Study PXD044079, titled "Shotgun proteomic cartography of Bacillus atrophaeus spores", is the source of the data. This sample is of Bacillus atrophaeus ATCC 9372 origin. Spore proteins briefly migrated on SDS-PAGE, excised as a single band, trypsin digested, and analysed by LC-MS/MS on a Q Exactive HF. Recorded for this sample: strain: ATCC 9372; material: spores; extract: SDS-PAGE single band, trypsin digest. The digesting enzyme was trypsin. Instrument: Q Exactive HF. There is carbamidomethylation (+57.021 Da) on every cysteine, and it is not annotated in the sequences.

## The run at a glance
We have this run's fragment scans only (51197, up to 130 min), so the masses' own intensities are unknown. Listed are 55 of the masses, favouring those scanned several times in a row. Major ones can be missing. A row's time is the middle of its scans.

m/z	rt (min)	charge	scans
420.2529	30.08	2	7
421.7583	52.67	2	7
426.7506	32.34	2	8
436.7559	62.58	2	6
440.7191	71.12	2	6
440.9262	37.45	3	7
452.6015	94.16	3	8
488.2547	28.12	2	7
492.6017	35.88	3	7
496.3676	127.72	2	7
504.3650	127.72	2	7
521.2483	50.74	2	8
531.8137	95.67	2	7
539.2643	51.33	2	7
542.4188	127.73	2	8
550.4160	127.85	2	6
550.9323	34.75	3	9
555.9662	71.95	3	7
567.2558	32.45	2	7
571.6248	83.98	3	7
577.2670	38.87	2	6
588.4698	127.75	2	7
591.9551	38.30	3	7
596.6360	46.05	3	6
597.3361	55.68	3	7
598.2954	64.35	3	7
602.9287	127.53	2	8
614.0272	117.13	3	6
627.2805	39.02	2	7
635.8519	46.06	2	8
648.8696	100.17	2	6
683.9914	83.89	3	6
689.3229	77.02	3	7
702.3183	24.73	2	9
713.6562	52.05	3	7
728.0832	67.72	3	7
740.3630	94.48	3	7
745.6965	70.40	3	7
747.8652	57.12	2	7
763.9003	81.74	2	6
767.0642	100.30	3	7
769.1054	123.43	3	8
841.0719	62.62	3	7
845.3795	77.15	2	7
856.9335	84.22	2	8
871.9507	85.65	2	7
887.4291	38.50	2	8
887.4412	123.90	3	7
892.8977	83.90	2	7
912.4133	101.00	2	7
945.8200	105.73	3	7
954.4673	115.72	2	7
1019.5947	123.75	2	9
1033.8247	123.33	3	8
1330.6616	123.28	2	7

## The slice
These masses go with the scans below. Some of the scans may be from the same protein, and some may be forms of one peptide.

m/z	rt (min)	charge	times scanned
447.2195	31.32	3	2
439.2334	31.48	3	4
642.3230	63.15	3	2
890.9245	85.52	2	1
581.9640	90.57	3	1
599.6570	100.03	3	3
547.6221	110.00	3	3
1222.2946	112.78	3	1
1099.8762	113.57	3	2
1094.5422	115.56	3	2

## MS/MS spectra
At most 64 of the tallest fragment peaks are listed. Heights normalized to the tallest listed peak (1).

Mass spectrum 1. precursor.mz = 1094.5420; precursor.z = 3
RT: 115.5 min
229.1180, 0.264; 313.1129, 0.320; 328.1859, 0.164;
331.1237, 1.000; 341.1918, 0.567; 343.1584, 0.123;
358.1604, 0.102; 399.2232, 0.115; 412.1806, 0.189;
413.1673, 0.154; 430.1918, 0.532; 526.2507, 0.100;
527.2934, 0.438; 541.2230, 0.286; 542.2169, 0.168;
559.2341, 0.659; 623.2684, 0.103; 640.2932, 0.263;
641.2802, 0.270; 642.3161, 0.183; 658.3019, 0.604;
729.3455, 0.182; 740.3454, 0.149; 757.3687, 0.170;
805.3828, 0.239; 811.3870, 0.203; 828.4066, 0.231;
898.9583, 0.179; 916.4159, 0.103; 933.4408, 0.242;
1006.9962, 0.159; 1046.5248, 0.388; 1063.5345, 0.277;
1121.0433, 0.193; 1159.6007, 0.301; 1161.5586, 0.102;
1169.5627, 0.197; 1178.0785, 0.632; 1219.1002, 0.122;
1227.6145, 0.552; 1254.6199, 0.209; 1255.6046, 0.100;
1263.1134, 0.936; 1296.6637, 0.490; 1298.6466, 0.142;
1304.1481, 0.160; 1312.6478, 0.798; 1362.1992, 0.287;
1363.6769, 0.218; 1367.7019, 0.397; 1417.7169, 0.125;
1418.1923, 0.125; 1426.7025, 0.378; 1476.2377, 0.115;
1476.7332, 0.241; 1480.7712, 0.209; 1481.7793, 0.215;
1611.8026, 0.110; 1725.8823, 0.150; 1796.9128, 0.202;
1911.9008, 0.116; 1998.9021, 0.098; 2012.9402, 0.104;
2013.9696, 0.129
Interpreted peaks:
229.1180	internal EV
313.1129	b3-H2O
328.1859	internal VEV
331.1237	b3
341.1918	y3
343.1584	internal NDL
358.1604	internal EVE
399.2232	internal EVVA
412.1806	b4-H2O
413.1673	b4-NH3
430.1918	b4
527.2934	y5
541.2230	b5-H2O
542.2169	b5-NH3
559.2341	b5
640.2932	b6-H2O
641.2802	b6-NH3
642.3161	y6
658.3019	b6
740.3454	b7-NH3
757.3687	b7
805.3828	y7
811.3870	b8-NH3
828.4066	b8
898.9583	y16^2
916.4159	y8-NH3
933.4408	y8
1006.9962	y18^2
1046.5248	y9
1063.5345	y19^2
1121.0433	y20^2
1159.6007	y10
1169.5627	y21-NH3^2
1178.0785	y21^2
1219.1002	y22-NH3^2
1227.6145	y22^2
1254.6199	y23-NH3^2
1263.1134	y23^2
1296.6637	y11
1304.1481	y24-NH3^2
1312.6478	y24^2
1362.1992	y25^2
1367.7019	y12
1417.7169	y26-H2O^2
1418.1923	y26-NH3^2
1426.7025	y26^2
1476.2377	y27^2
1476.7332	y27^2 13C
1480.7712	y13
1481.7793	y13 13C
1611.8026	y14
1725.8823	y15
1796.9128	y16
1911.9008	y17
Peptide call: NSEVEVVAVNDLTDANMLAHLLQYDSVHGK (prob. 99%)
Protein: Glyceraldehyde-3-phosphate dehydrogenase (BATR1942_14955, A0ABM5M1G9)

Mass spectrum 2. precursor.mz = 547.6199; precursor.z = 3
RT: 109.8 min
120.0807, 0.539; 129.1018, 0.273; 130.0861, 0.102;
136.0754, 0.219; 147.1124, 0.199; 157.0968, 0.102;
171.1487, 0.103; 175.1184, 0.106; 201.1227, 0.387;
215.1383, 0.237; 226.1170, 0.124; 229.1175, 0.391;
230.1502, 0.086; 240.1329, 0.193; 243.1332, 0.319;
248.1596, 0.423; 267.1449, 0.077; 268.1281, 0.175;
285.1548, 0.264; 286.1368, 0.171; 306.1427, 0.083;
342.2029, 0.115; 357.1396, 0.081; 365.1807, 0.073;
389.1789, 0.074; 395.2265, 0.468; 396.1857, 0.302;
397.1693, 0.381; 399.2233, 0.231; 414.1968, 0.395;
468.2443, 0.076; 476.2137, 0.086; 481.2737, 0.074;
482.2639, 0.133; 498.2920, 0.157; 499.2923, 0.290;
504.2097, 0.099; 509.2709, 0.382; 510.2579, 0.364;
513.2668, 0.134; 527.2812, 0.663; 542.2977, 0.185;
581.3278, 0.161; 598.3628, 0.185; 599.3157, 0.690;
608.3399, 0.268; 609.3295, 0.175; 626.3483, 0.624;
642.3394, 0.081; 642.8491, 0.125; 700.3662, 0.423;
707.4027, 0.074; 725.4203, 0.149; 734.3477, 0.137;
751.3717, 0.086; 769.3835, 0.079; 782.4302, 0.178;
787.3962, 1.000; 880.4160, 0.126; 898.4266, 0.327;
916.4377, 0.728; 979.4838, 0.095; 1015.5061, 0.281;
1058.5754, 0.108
Interpreted peaks:
120.0807	imm F
129.1018	y1-H2O
130.0861	y1-NH3
147.1124	y1
157.0968	internal GV
201.1227	internal VE-CO
215.1383	internal EI-CO
229.1175	internal VE
230.1502	y2-H2O
243.1332	internal EI
248.1596	y2
267.1449	b3-H2O
268.1281	b3-NH3
285.1548	b3
286.1368	internal GVE
306.1427	internal TGF
342.2029	internal VEI
395.2265	y3
396.1857	b4-H2O
397.1693	b4-NH3
399.2233	internal GVEI
414.1968	b4
509.2709	b5-H2O
510.2579	b5-NH3
527.2812	b5
542.2977	y4
599.3157	y5
608.3399	b6-H2O
626.3483	b6
700.3662	y6
707.4027	b7-H2O
725.4203	b7
769.3835	y7-H2O
787.3962	y7
898.4266	y8-H2O
916.4377	y8
1015.5061	y9
Peptide call: QGVEIVVESTGFFTK (prob. 90%)
Protein: Glyceraldehyde-3-phosphate dehydrogenase (BATR1942_14955, A0ABM5M1G9)

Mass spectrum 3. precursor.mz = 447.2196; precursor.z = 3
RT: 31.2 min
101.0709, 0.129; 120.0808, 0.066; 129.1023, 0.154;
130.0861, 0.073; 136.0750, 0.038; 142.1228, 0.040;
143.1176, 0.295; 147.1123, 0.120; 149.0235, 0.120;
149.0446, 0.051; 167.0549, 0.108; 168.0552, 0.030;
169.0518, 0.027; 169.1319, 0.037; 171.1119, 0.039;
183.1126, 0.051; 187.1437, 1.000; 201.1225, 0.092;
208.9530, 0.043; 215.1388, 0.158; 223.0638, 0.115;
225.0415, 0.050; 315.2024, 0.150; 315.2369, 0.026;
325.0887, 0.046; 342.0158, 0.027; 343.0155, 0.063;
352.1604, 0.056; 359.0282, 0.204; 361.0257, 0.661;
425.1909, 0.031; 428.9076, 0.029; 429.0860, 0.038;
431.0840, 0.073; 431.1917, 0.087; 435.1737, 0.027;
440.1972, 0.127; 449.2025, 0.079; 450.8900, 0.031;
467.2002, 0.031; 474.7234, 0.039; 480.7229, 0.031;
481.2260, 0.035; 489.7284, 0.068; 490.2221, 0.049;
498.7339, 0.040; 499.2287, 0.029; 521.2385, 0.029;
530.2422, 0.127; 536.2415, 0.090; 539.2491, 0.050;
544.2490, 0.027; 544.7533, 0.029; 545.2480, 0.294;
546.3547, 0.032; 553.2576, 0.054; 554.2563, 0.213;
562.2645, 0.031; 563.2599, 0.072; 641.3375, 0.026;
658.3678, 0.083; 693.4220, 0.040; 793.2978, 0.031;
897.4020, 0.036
Interpreted peaks:
129.1023	y1-H2O
130.0861	y1-NH3
147.1123	y1
187.1437	a2
201.1225	y2-NH3
215.1388	b2
315.2024	y3
440.1972	y8-H2O^2
449.2025	y8^2
489.7284	y9-H2O^2
490.2221	y9-NH3^2
498.7339	y9^2
554.2563	y10-H2O^2
563.2599	y10^2
897.4020	y8
Peptide call: TIEVSAERDPAK plus an aluminium ion in place of three protons (+23.958 Da), site not determined (prob. 40%)
Protein: Glyceraldehyde-3-phosphate dehydrogenase (BATR1942_14955, A0ABM5M1G9), if the peptide is right

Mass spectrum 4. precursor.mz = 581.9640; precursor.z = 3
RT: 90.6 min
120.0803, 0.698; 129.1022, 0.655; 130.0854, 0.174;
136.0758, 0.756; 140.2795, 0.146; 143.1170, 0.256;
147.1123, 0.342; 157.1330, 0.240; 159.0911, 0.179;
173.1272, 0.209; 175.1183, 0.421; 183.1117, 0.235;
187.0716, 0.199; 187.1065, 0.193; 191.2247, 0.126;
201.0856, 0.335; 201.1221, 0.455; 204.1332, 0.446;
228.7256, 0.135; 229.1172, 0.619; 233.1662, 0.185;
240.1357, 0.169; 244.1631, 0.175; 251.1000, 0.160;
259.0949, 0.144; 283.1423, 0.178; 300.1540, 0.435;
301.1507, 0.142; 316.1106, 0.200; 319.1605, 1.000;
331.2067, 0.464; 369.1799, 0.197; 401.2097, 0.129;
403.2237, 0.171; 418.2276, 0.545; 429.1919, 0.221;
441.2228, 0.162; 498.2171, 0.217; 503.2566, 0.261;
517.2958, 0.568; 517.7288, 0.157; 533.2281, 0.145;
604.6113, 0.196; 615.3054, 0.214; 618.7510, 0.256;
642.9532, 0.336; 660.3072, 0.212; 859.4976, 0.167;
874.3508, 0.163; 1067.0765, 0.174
Interpreted peaks:
129.1022	y1-H2O
130.0854	y1-NH3
147.1123	y1
187.1065	y2-NH3
201.1221	a2
204.1332	y2
229.1172	b2
300.1540	b3
301.1507	y3-H2O
316.1106	internal DAE
319.1605	y3
418.2276	y4
429.1919	b4
517.2958	y5
Peptide call: LDAEVSVDGNNLVVN(deam)GK (prob. 99%)
Protein: Glyceraldehyde-3-phosphate dehydrogenase (BATR1942_14955, A0ABM5M1G9)

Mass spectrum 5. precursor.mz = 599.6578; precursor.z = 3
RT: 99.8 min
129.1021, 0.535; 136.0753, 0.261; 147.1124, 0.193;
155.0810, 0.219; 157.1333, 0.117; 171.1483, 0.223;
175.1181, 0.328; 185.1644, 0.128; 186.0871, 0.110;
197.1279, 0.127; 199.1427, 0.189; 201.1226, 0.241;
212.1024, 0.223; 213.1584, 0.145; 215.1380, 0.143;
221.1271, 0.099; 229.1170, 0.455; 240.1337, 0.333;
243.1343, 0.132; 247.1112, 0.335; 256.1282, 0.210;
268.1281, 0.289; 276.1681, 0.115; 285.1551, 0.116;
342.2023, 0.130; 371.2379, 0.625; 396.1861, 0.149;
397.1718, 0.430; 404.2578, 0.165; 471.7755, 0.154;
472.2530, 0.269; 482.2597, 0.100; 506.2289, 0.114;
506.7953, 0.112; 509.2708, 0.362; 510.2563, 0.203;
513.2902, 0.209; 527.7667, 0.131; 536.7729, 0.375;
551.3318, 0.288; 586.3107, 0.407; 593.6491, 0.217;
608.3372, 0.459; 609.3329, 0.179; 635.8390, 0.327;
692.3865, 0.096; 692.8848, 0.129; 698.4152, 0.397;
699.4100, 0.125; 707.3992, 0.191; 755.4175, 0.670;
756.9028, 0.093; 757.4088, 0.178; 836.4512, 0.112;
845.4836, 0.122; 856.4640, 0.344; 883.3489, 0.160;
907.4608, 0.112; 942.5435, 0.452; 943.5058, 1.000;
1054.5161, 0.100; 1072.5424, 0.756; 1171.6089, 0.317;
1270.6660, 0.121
Relative to scan 2, this peptide measures about 156.11 Da heavier. The peaks in common include scan 2's b3. Moved by the same mass: that scan's y3 to 551.3318 (y4 here), y5 to 755.4175 (y6 here), y6 to 856.4640 (y7 here), y7 to 943.5058 (y8 here), y8 to 1072.5424 (y9 here).
Interpreted peaks:
171.1483	internal VV-CO
175.1181	y1
185.1644	internal IV-CO
186.0871	b2
199.1427	internal VV
201.1226	internal VE-CO
213.1584	internal IV
215.1380	internal EI-CO
229.1170	internal VE
243.1343	internal EI
268.1281	b3-NH3
276.1681	y4^2
285.1551	b3
342.2023	internal VEI
396.1861	b4-H2O
397.1718	b4-NH3
404.2578	y3
472.2530	y8^2
509.2708	b5-H2O
510.2563	b5-NH3
527.7667	y9-H2O^2
536.7729	y9^2
551.3318	y4
586.3107	y10^2
593.6491	p-H2O^3
608.3372	b6-H2O
609.3329	b6-NH3
635.8390	y11^2
692.3865	y12^2
692.8848	y12^2 13C
707.3992	b7-H2O
755.4175	y6
756.9028	y13^2
836.4512	b8-H2O
856.4640	y7
943.5058	y8
1054.5161	y9-H2O
1072.5424	y9
1171.6089	y10
1270.6660	y11
Peptide call: QGVEIVVESTGFFTKR (prob. 99%)
Protein: Glyceraldehyde-3-phosphate dehydrogenase (BATR1942_14955, A0ABM5M1G9)

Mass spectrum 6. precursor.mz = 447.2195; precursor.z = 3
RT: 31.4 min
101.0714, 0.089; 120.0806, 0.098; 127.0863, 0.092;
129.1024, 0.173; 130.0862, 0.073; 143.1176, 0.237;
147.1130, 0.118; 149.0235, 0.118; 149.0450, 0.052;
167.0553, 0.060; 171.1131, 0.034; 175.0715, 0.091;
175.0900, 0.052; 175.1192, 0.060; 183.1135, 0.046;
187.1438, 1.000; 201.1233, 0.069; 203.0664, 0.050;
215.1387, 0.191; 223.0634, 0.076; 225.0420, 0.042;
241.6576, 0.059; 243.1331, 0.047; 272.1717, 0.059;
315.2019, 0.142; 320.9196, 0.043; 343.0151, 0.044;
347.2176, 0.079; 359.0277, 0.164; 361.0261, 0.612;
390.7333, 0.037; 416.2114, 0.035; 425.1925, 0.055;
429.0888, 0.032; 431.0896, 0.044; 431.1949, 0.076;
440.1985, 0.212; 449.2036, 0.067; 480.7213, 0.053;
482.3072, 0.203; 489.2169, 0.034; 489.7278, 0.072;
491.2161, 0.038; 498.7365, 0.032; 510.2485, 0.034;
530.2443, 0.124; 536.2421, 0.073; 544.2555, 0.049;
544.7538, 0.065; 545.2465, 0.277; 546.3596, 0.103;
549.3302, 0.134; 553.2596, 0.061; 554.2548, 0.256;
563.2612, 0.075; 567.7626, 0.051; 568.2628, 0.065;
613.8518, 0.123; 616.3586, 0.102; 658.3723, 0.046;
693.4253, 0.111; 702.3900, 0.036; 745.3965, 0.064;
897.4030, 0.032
Interpreted peaks:
129.1024	y1-H2O
130.0862	y1-NH3
147.1130	y1
187.1438	a2
201.1233	y2-NH3
215.1387	b2
315.2019	y3
440.1985	y8-H2O^2
449.2036	y8^2
489.7278	y9-H2O^2
498.7365	y9^2
554.2548	y10-H2O^2
563.2612	y10^2
897.4030	y8
Peptide call: TIEVSAERDPAK with an aluminium ion in place of three protons (+23.958 Da); the site is not settled (prob. 40%)
Protein: Glyceraldehyde-3-phosphate dehydrogenase (BATR1942_14955, A0ABM5M1G9), if the peptide is right

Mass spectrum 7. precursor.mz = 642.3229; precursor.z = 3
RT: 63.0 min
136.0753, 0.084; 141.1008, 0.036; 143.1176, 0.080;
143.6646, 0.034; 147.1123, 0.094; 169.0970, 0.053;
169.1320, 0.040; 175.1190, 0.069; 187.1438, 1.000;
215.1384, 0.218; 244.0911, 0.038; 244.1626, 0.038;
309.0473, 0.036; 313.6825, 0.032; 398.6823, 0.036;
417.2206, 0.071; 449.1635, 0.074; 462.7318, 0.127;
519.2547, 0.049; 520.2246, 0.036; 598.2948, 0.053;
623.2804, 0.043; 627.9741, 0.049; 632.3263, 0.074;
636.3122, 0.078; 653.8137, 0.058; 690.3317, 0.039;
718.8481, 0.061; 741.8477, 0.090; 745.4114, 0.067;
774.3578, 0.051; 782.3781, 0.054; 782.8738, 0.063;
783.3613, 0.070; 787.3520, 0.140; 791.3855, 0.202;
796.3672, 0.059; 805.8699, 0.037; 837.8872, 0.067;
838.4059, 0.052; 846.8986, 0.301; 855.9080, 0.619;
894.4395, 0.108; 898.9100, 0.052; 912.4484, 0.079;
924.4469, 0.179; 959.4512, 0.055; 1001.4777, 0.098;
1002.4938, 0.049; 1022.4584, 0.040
Interpreted peaks:
141.1008	internal PA-CO
147.1123	y1
169.0970	internal PA
187.1438	a2
215.1384	b2
520.2246	b9^2
598.2948	y10^2
636.3122	p-H2O^3
653.8137	y11-H2O^2
741.8477	y13^2
782.3781	y14-H2O^2
782.8738	y14-NH3^2
791.3855	y14^2
846.8986	y15-H2O^2
855.9080	y15^2
912.4484	y16^2
1022.4584	y9-NH3
Peptide call: TIEVSAERDPAKLSWGK plus a potassium ion in place of a proton (+37.956 Da), site not determined (prob. 40%)
Protein: Glyceraldehyde-3-phosphate dehydrogenase (BATR1942_14955, A0ABM5M1G9), if the peptide is right

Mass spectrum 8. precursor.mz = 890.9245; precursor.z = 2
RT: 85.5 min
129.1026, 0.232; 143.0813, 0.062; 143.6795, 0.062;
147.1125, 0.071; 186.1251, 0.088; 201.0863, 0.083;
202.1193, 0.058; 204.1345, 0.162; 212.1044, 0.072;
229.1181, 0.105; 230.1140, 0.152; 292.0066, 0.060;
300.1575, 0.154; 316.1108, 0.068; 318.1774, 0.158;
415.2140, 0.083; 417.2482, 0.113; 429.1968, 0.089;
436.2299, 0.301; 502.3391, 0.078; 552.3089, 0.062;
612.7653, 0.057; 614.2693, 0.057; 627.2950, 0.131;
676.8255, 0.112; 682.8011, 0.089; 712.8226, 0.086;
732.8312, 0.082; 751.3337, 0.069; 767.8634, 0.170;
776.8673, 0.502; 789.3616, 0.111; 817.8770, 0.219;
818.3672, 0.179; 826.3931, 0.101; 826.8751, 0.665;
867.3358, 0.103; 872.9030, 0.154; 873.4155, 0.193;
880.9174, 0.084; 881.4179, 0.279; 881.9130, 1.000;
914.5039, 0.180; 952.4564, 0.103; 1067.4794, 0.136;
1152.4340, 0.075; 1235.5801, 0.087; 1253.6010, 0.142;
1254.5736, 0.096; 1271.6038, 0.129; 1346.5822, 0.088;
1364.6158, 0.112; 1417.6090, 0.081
Relative to scan 4, this peptide measures about 36.96 Da heavier. The peaks in common include that scan's b2, b3, b4, y1 and y2.
Interpreted peaks:
129.1026	y1-H2O
147.1125	y1
186.1251	y2-H2O
201.0863	internal AE
204.1345	y2
229.1181	b2
300.1575	b3
318.1774	y3
417.2482	y4
429.1968	b4
627.2950	y12^2
676.8255	y13^2
732.8312	y14-NH3^2
767.8634	y15-H2O^2
776.8673	y15^2
867.3358	b8
881.9130	p-H2O^2
914.5039	y9
1067.4794	y10
1152.4340	b11
1235.5801	y12-H2O
1346.5822	b13-H2O
1364.6158	b13
Peptide call: LDAEVSVDGNNLVVNGK and a calcium ion in place of two protons (+37.947 Da), position not fixed by the fragments (prob. 90%)
Protein: Glyceraldehyde-3-phosphate dehydrogenase (BATR1942_14955, A0ABM5M1G9)

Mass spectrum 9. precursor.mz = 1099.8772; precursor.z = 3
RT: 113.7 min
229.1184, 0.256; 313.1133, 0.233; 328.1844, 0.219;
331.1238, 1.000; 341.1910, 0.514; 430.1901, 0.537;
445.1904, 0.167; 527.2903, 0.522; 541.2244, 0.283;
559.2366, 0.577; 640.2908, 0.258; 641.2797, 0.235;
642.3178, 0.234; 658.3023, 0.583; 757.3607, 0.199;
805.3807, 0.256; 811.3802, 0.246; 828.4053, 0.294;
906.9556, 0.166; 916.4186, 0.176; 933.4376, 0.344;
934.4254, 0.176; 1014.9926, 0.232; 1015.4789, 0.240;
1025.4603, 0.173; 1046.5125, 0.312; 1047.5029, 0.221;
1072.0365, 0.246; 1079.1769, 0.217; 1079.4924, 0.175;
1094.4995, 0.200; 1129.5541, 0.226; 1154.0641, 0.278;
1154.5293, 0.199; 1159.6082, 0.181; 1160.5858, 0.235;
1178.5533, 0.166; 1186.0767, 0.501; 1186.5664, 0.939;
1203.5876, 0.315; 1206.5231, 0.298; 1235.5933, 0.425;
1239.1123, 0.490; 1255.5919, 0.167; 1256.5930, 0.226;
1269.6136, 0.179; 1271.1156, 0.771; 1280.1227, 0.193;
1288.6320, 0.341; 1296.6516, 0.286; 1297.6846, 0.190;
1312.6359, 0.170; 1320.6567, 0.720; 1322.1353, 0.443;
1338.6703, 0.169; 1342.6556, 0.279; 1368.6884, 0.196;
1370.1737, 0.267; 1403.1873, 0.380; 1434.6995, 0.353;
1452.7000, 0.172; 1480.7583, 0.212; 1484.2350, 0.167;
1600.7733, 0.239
Relative to scan 1, the neutral mass is about 16.01 Da heavier. Shared peaks include that scan's y5, y6, y7, y8, y9, y10, y11 and y13. Moved by the same mass, divided by the ion's charge: that scan's y16^2 to 906.9556, y18^2 to 1014.9926, y21^2 to 1186.0767, y22^2 to 1235.5933, y23^2 to 1271.1156.
Interpreted peaks:
229.1184	internal EV
313.1133	b3-H2O
328.1844	internal VEV
331.1238	b3
341.1910	y3
430.1901	b4
445.1904	internal SEVE
527.2903	y5
541.2244	b5-H2O
559.2366	b5
640.2908	b6-H2O
641.2797	b6-NH3
642.3178	y6
658.3023	b6
757.3607	b7
805.3807	y7
811.3802	b8-NH3
828.4053	b8
906.9556	y16^2
916.4186	y8-NH3
933.4376	y8
1014.9926	y18^2
1046.5125	y9
1154.0641	y21-CH4SO^2
1159.6082	y10
1186.0767	y21^2
1235.5933	y22^2
1239.1123	y23-CH4SO^2
1269.6136	b12
1271.1156	y23^2
1296.6516	y11
1320.6567	y24^2
1370.1737	y25^2
1434.6995	y26^2
1480.7583	y13
1484.2350	y27^2
Peptide call: NSEVEVVAVNDLTDANM(ox)LAHLLQYDSVHGK (prob. 99%)
Protein: Glyceraldehyde-3-phosphate dehydrogenase (BATR1942_14955, A0ABM5M1G9)

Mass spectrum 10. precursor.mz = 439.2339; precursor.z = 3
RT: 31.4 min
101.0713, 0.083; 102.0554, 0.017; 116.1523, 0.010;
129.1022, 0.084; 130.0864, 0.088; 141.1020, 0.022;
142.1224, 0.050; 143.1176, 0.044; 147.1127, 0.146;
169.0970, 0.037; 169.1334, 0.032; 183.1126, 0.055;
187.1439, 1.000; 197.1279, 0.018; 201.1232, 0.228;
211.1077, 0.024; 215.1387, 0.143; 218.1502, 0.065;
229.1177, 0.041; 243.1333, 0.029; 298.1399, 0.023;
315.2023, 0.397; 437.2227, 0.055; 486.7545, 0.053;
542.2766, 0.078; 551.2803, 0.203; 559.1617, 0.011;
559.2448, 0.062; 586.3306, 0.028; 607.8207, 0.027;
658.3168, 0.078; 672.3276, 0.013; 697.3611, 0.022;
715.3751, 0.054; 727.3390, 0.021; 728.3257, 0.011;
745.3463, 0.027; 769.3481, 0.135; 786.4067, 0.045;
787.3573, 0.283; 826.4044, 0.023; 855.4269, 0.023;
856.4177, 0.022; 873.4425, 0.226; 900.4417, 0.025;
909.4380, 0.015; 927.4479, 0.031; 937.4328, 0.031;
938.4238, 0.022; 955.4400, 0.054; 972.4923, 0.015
Interpreted peaks:
102.0554	imm E
129.1022	y1-H2O
130.0864	y1-NH3
141.1020	internal PA-CO
147.1127	y1
169.0970	internal PA
187.1439	a2
197.1279	b2-H2O
201.1232	y2-NH3
211.1077	internal EV-H2O
215.1387	b2
218.1502	y2
229.1177	internal EV
243.1333	internal IE
315.2023	y3
437.2227	y8^2
486.7545	y9^2
542.2766	y10-H2O^2
551.2803	y10^2
586.3306	y5
607.8207	y11^2
697.3611	y6-H2O
715.3751	y6
786.4067	y7
855.4269	y8-H2O
856.4177	y8-NH3
873.4425	y8
Peptide call: TIEVSAERDPAK (prob. 99%)
Protein: Glyceraldehyde-3-phosphate dehydrogenase (BATR1942_14955, A0ABM5M1G9)

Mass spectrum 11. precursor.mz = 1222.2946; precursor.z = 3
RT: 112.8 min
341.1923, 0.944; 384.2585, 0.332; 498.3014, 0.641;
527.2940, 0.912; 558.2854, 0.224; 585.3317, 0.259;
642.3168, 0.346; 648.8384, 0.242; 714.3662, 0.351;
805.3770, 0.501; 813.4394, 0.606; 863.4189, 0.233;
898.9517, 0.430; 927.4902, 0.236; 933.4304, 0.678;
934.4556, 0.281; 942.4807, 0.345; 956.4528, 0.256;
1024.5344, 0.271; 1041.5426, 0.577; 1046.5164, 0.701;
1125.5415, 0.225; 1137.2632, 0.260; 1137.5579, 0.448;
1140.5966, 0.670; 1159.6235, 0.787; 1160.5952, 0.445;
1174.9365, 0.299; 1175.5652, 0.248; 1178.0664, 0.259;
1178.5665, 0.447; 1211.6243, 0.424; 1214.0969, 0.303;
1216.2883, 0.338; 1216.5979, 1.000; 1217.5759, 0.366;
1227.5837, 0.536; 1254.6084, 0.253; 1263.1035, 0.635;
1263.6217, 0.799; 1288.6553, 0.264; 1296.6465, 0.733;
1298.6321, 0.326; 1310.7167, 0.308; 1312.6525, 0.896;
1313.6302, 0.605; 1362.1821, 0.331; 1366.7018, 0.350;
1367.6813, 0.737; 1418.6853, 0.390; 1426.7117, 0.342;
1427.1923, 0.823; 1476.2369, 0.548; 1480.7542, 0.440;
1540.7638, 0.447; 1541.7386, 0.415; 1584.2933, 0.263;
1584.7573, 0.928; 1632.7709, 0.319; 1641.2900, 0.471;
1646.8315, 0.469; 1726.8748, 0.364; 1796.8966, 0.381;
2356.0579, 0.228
Against scan 1, this peptide measures about 383.26 Da heavier. Shared peaks include scan 1's y16, y16^2, y21^2, y23^2, y24^2, y25^2, y26^2 and y27^2. Shifted by that mass: scan 1's b3 to 714.3662 (b7 here), b4 to 813.4394 (b8 here), b5 to 942.4807 (b9 here), b6 to 1041.5426 (b10 here).
Interpreted peaks:
341.1923	y3
384.2585	b4
498.3014	b5
527.2940	y5
585.3317	b6
642.3168	y6
648.8384	y11^2
714.3662	b7
805.3770	y7
813.4394	b8
863.4189	y15^2
898.9517	y16^2
933.4304	y8
942.4807	b9
956.4528	y17^2
1024.5344	b10-NH3
1041.5426	b10
1046.5164	y9
1140.5966	b11
1159.6235	y10
1178.0664	y21^2
1178.5665	y21^2 13C
1216.2883	p-H2O^3
1216.5979	p-NH3^3
1227.5837	y22^2
1254.6084	y23-NH3^2
1263.1035	y23^2
1296.6465	y11
1310.7167	b13
1312.6525	y24^2
1362.1821	y25^2
1366.7018	b26^2
1367.6813	y12
1426.7117	y26^2
1476.2369	y27^2
1480.7542	y13
1540.7638	y28^2
1584.2933	y29^2
1632.7709	y30-NH3^2
1641.2900	y30^2
1796.8966	y16
Peptide call: AALKNSEVEVVAVNDLTDANMLAHLLQYDSVHGK (prob. 99%)
Protein: Glyceraldehyde-3-phosphate dehydrogenase (BATR1942_14955, A0ABM5M1G9)

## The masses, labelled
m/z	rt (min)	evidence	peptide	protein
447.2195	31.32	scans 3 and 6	TIEVSAERDPAK with an aluminium ion in place of three protons (+23.958 Da); the site is not settled (only a guess)	Glyceraldehyde-3-phosphate dehydrogenase (A0ABM5M1G9), if the peptide is right
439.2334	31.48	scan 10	TIEVSAERDPAK	Glyceraldehyde-3-phosphate dehydrogenase (A0ABM5M1G9)
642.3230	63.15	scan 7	TIEVSAERDPAKLSWGK with a potassium ion in place of a proton (+37.956 Da) (unlocalised) (only a guess)	Glyceraldehyde-3-phosphate dehydrogenase (A0ABM5M1G9), if the peptide is right
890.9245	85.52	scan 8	LDAEVSVDGNNLVVNGK + a calcium ion in place of two protons (+37.947 Da) (site open)	Glyceraldehyde-3-phosphate dehydrogenase (A0ABM5M1G9)
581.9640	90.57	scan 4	LDAEVSVDGNNLVVN(deam)GK	Glyceraldehyde-3-phosphate dehydrogenase (A0ABM5M1G9)
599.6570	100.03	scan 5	QGVEIVVESTGFFTKR	Glyceraldehyde-3-phosphate dehydrogenase (A0ABM5M1G9)
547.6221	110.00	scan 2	QGVEIVVESTGFFTK	Glyceraldehyde-3-phosphate dehydrogenase (A0ABM5M1G9)
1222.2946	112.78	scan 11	AALKNSEVEVVAVNDLTDANMLAHLLQYDSVHGK	Glyceraldehyde-3-phosphate dehydrogenase (A0ABM5M1G9)
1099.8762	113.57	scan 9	NSEVEVVAVNDLTDANM(ox)LAHLLQYDSVHGK	Glyceraldehyde-3-phosphate dehydrogenase (A0ABM5M1G9)
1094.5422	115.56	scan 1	NSEVEVVAVNDLTDANMLAHLLQYDSVHGK	Glyceraldehyde-3-phosphate dehydrogenase (A0ABM5M1G9)

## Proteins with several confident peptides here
- Scans 1, 2, 4, 5, 8, 9, 10 and 11: 6 peptides of Glyceraldehyde-3-phosphate dehydrogenase (BATR1942_14955, A0ABM5M1G9). These scans cover residues 20-82 and 88-103 of its 335 residues. Scans 3, 6 and 7 may belong here too.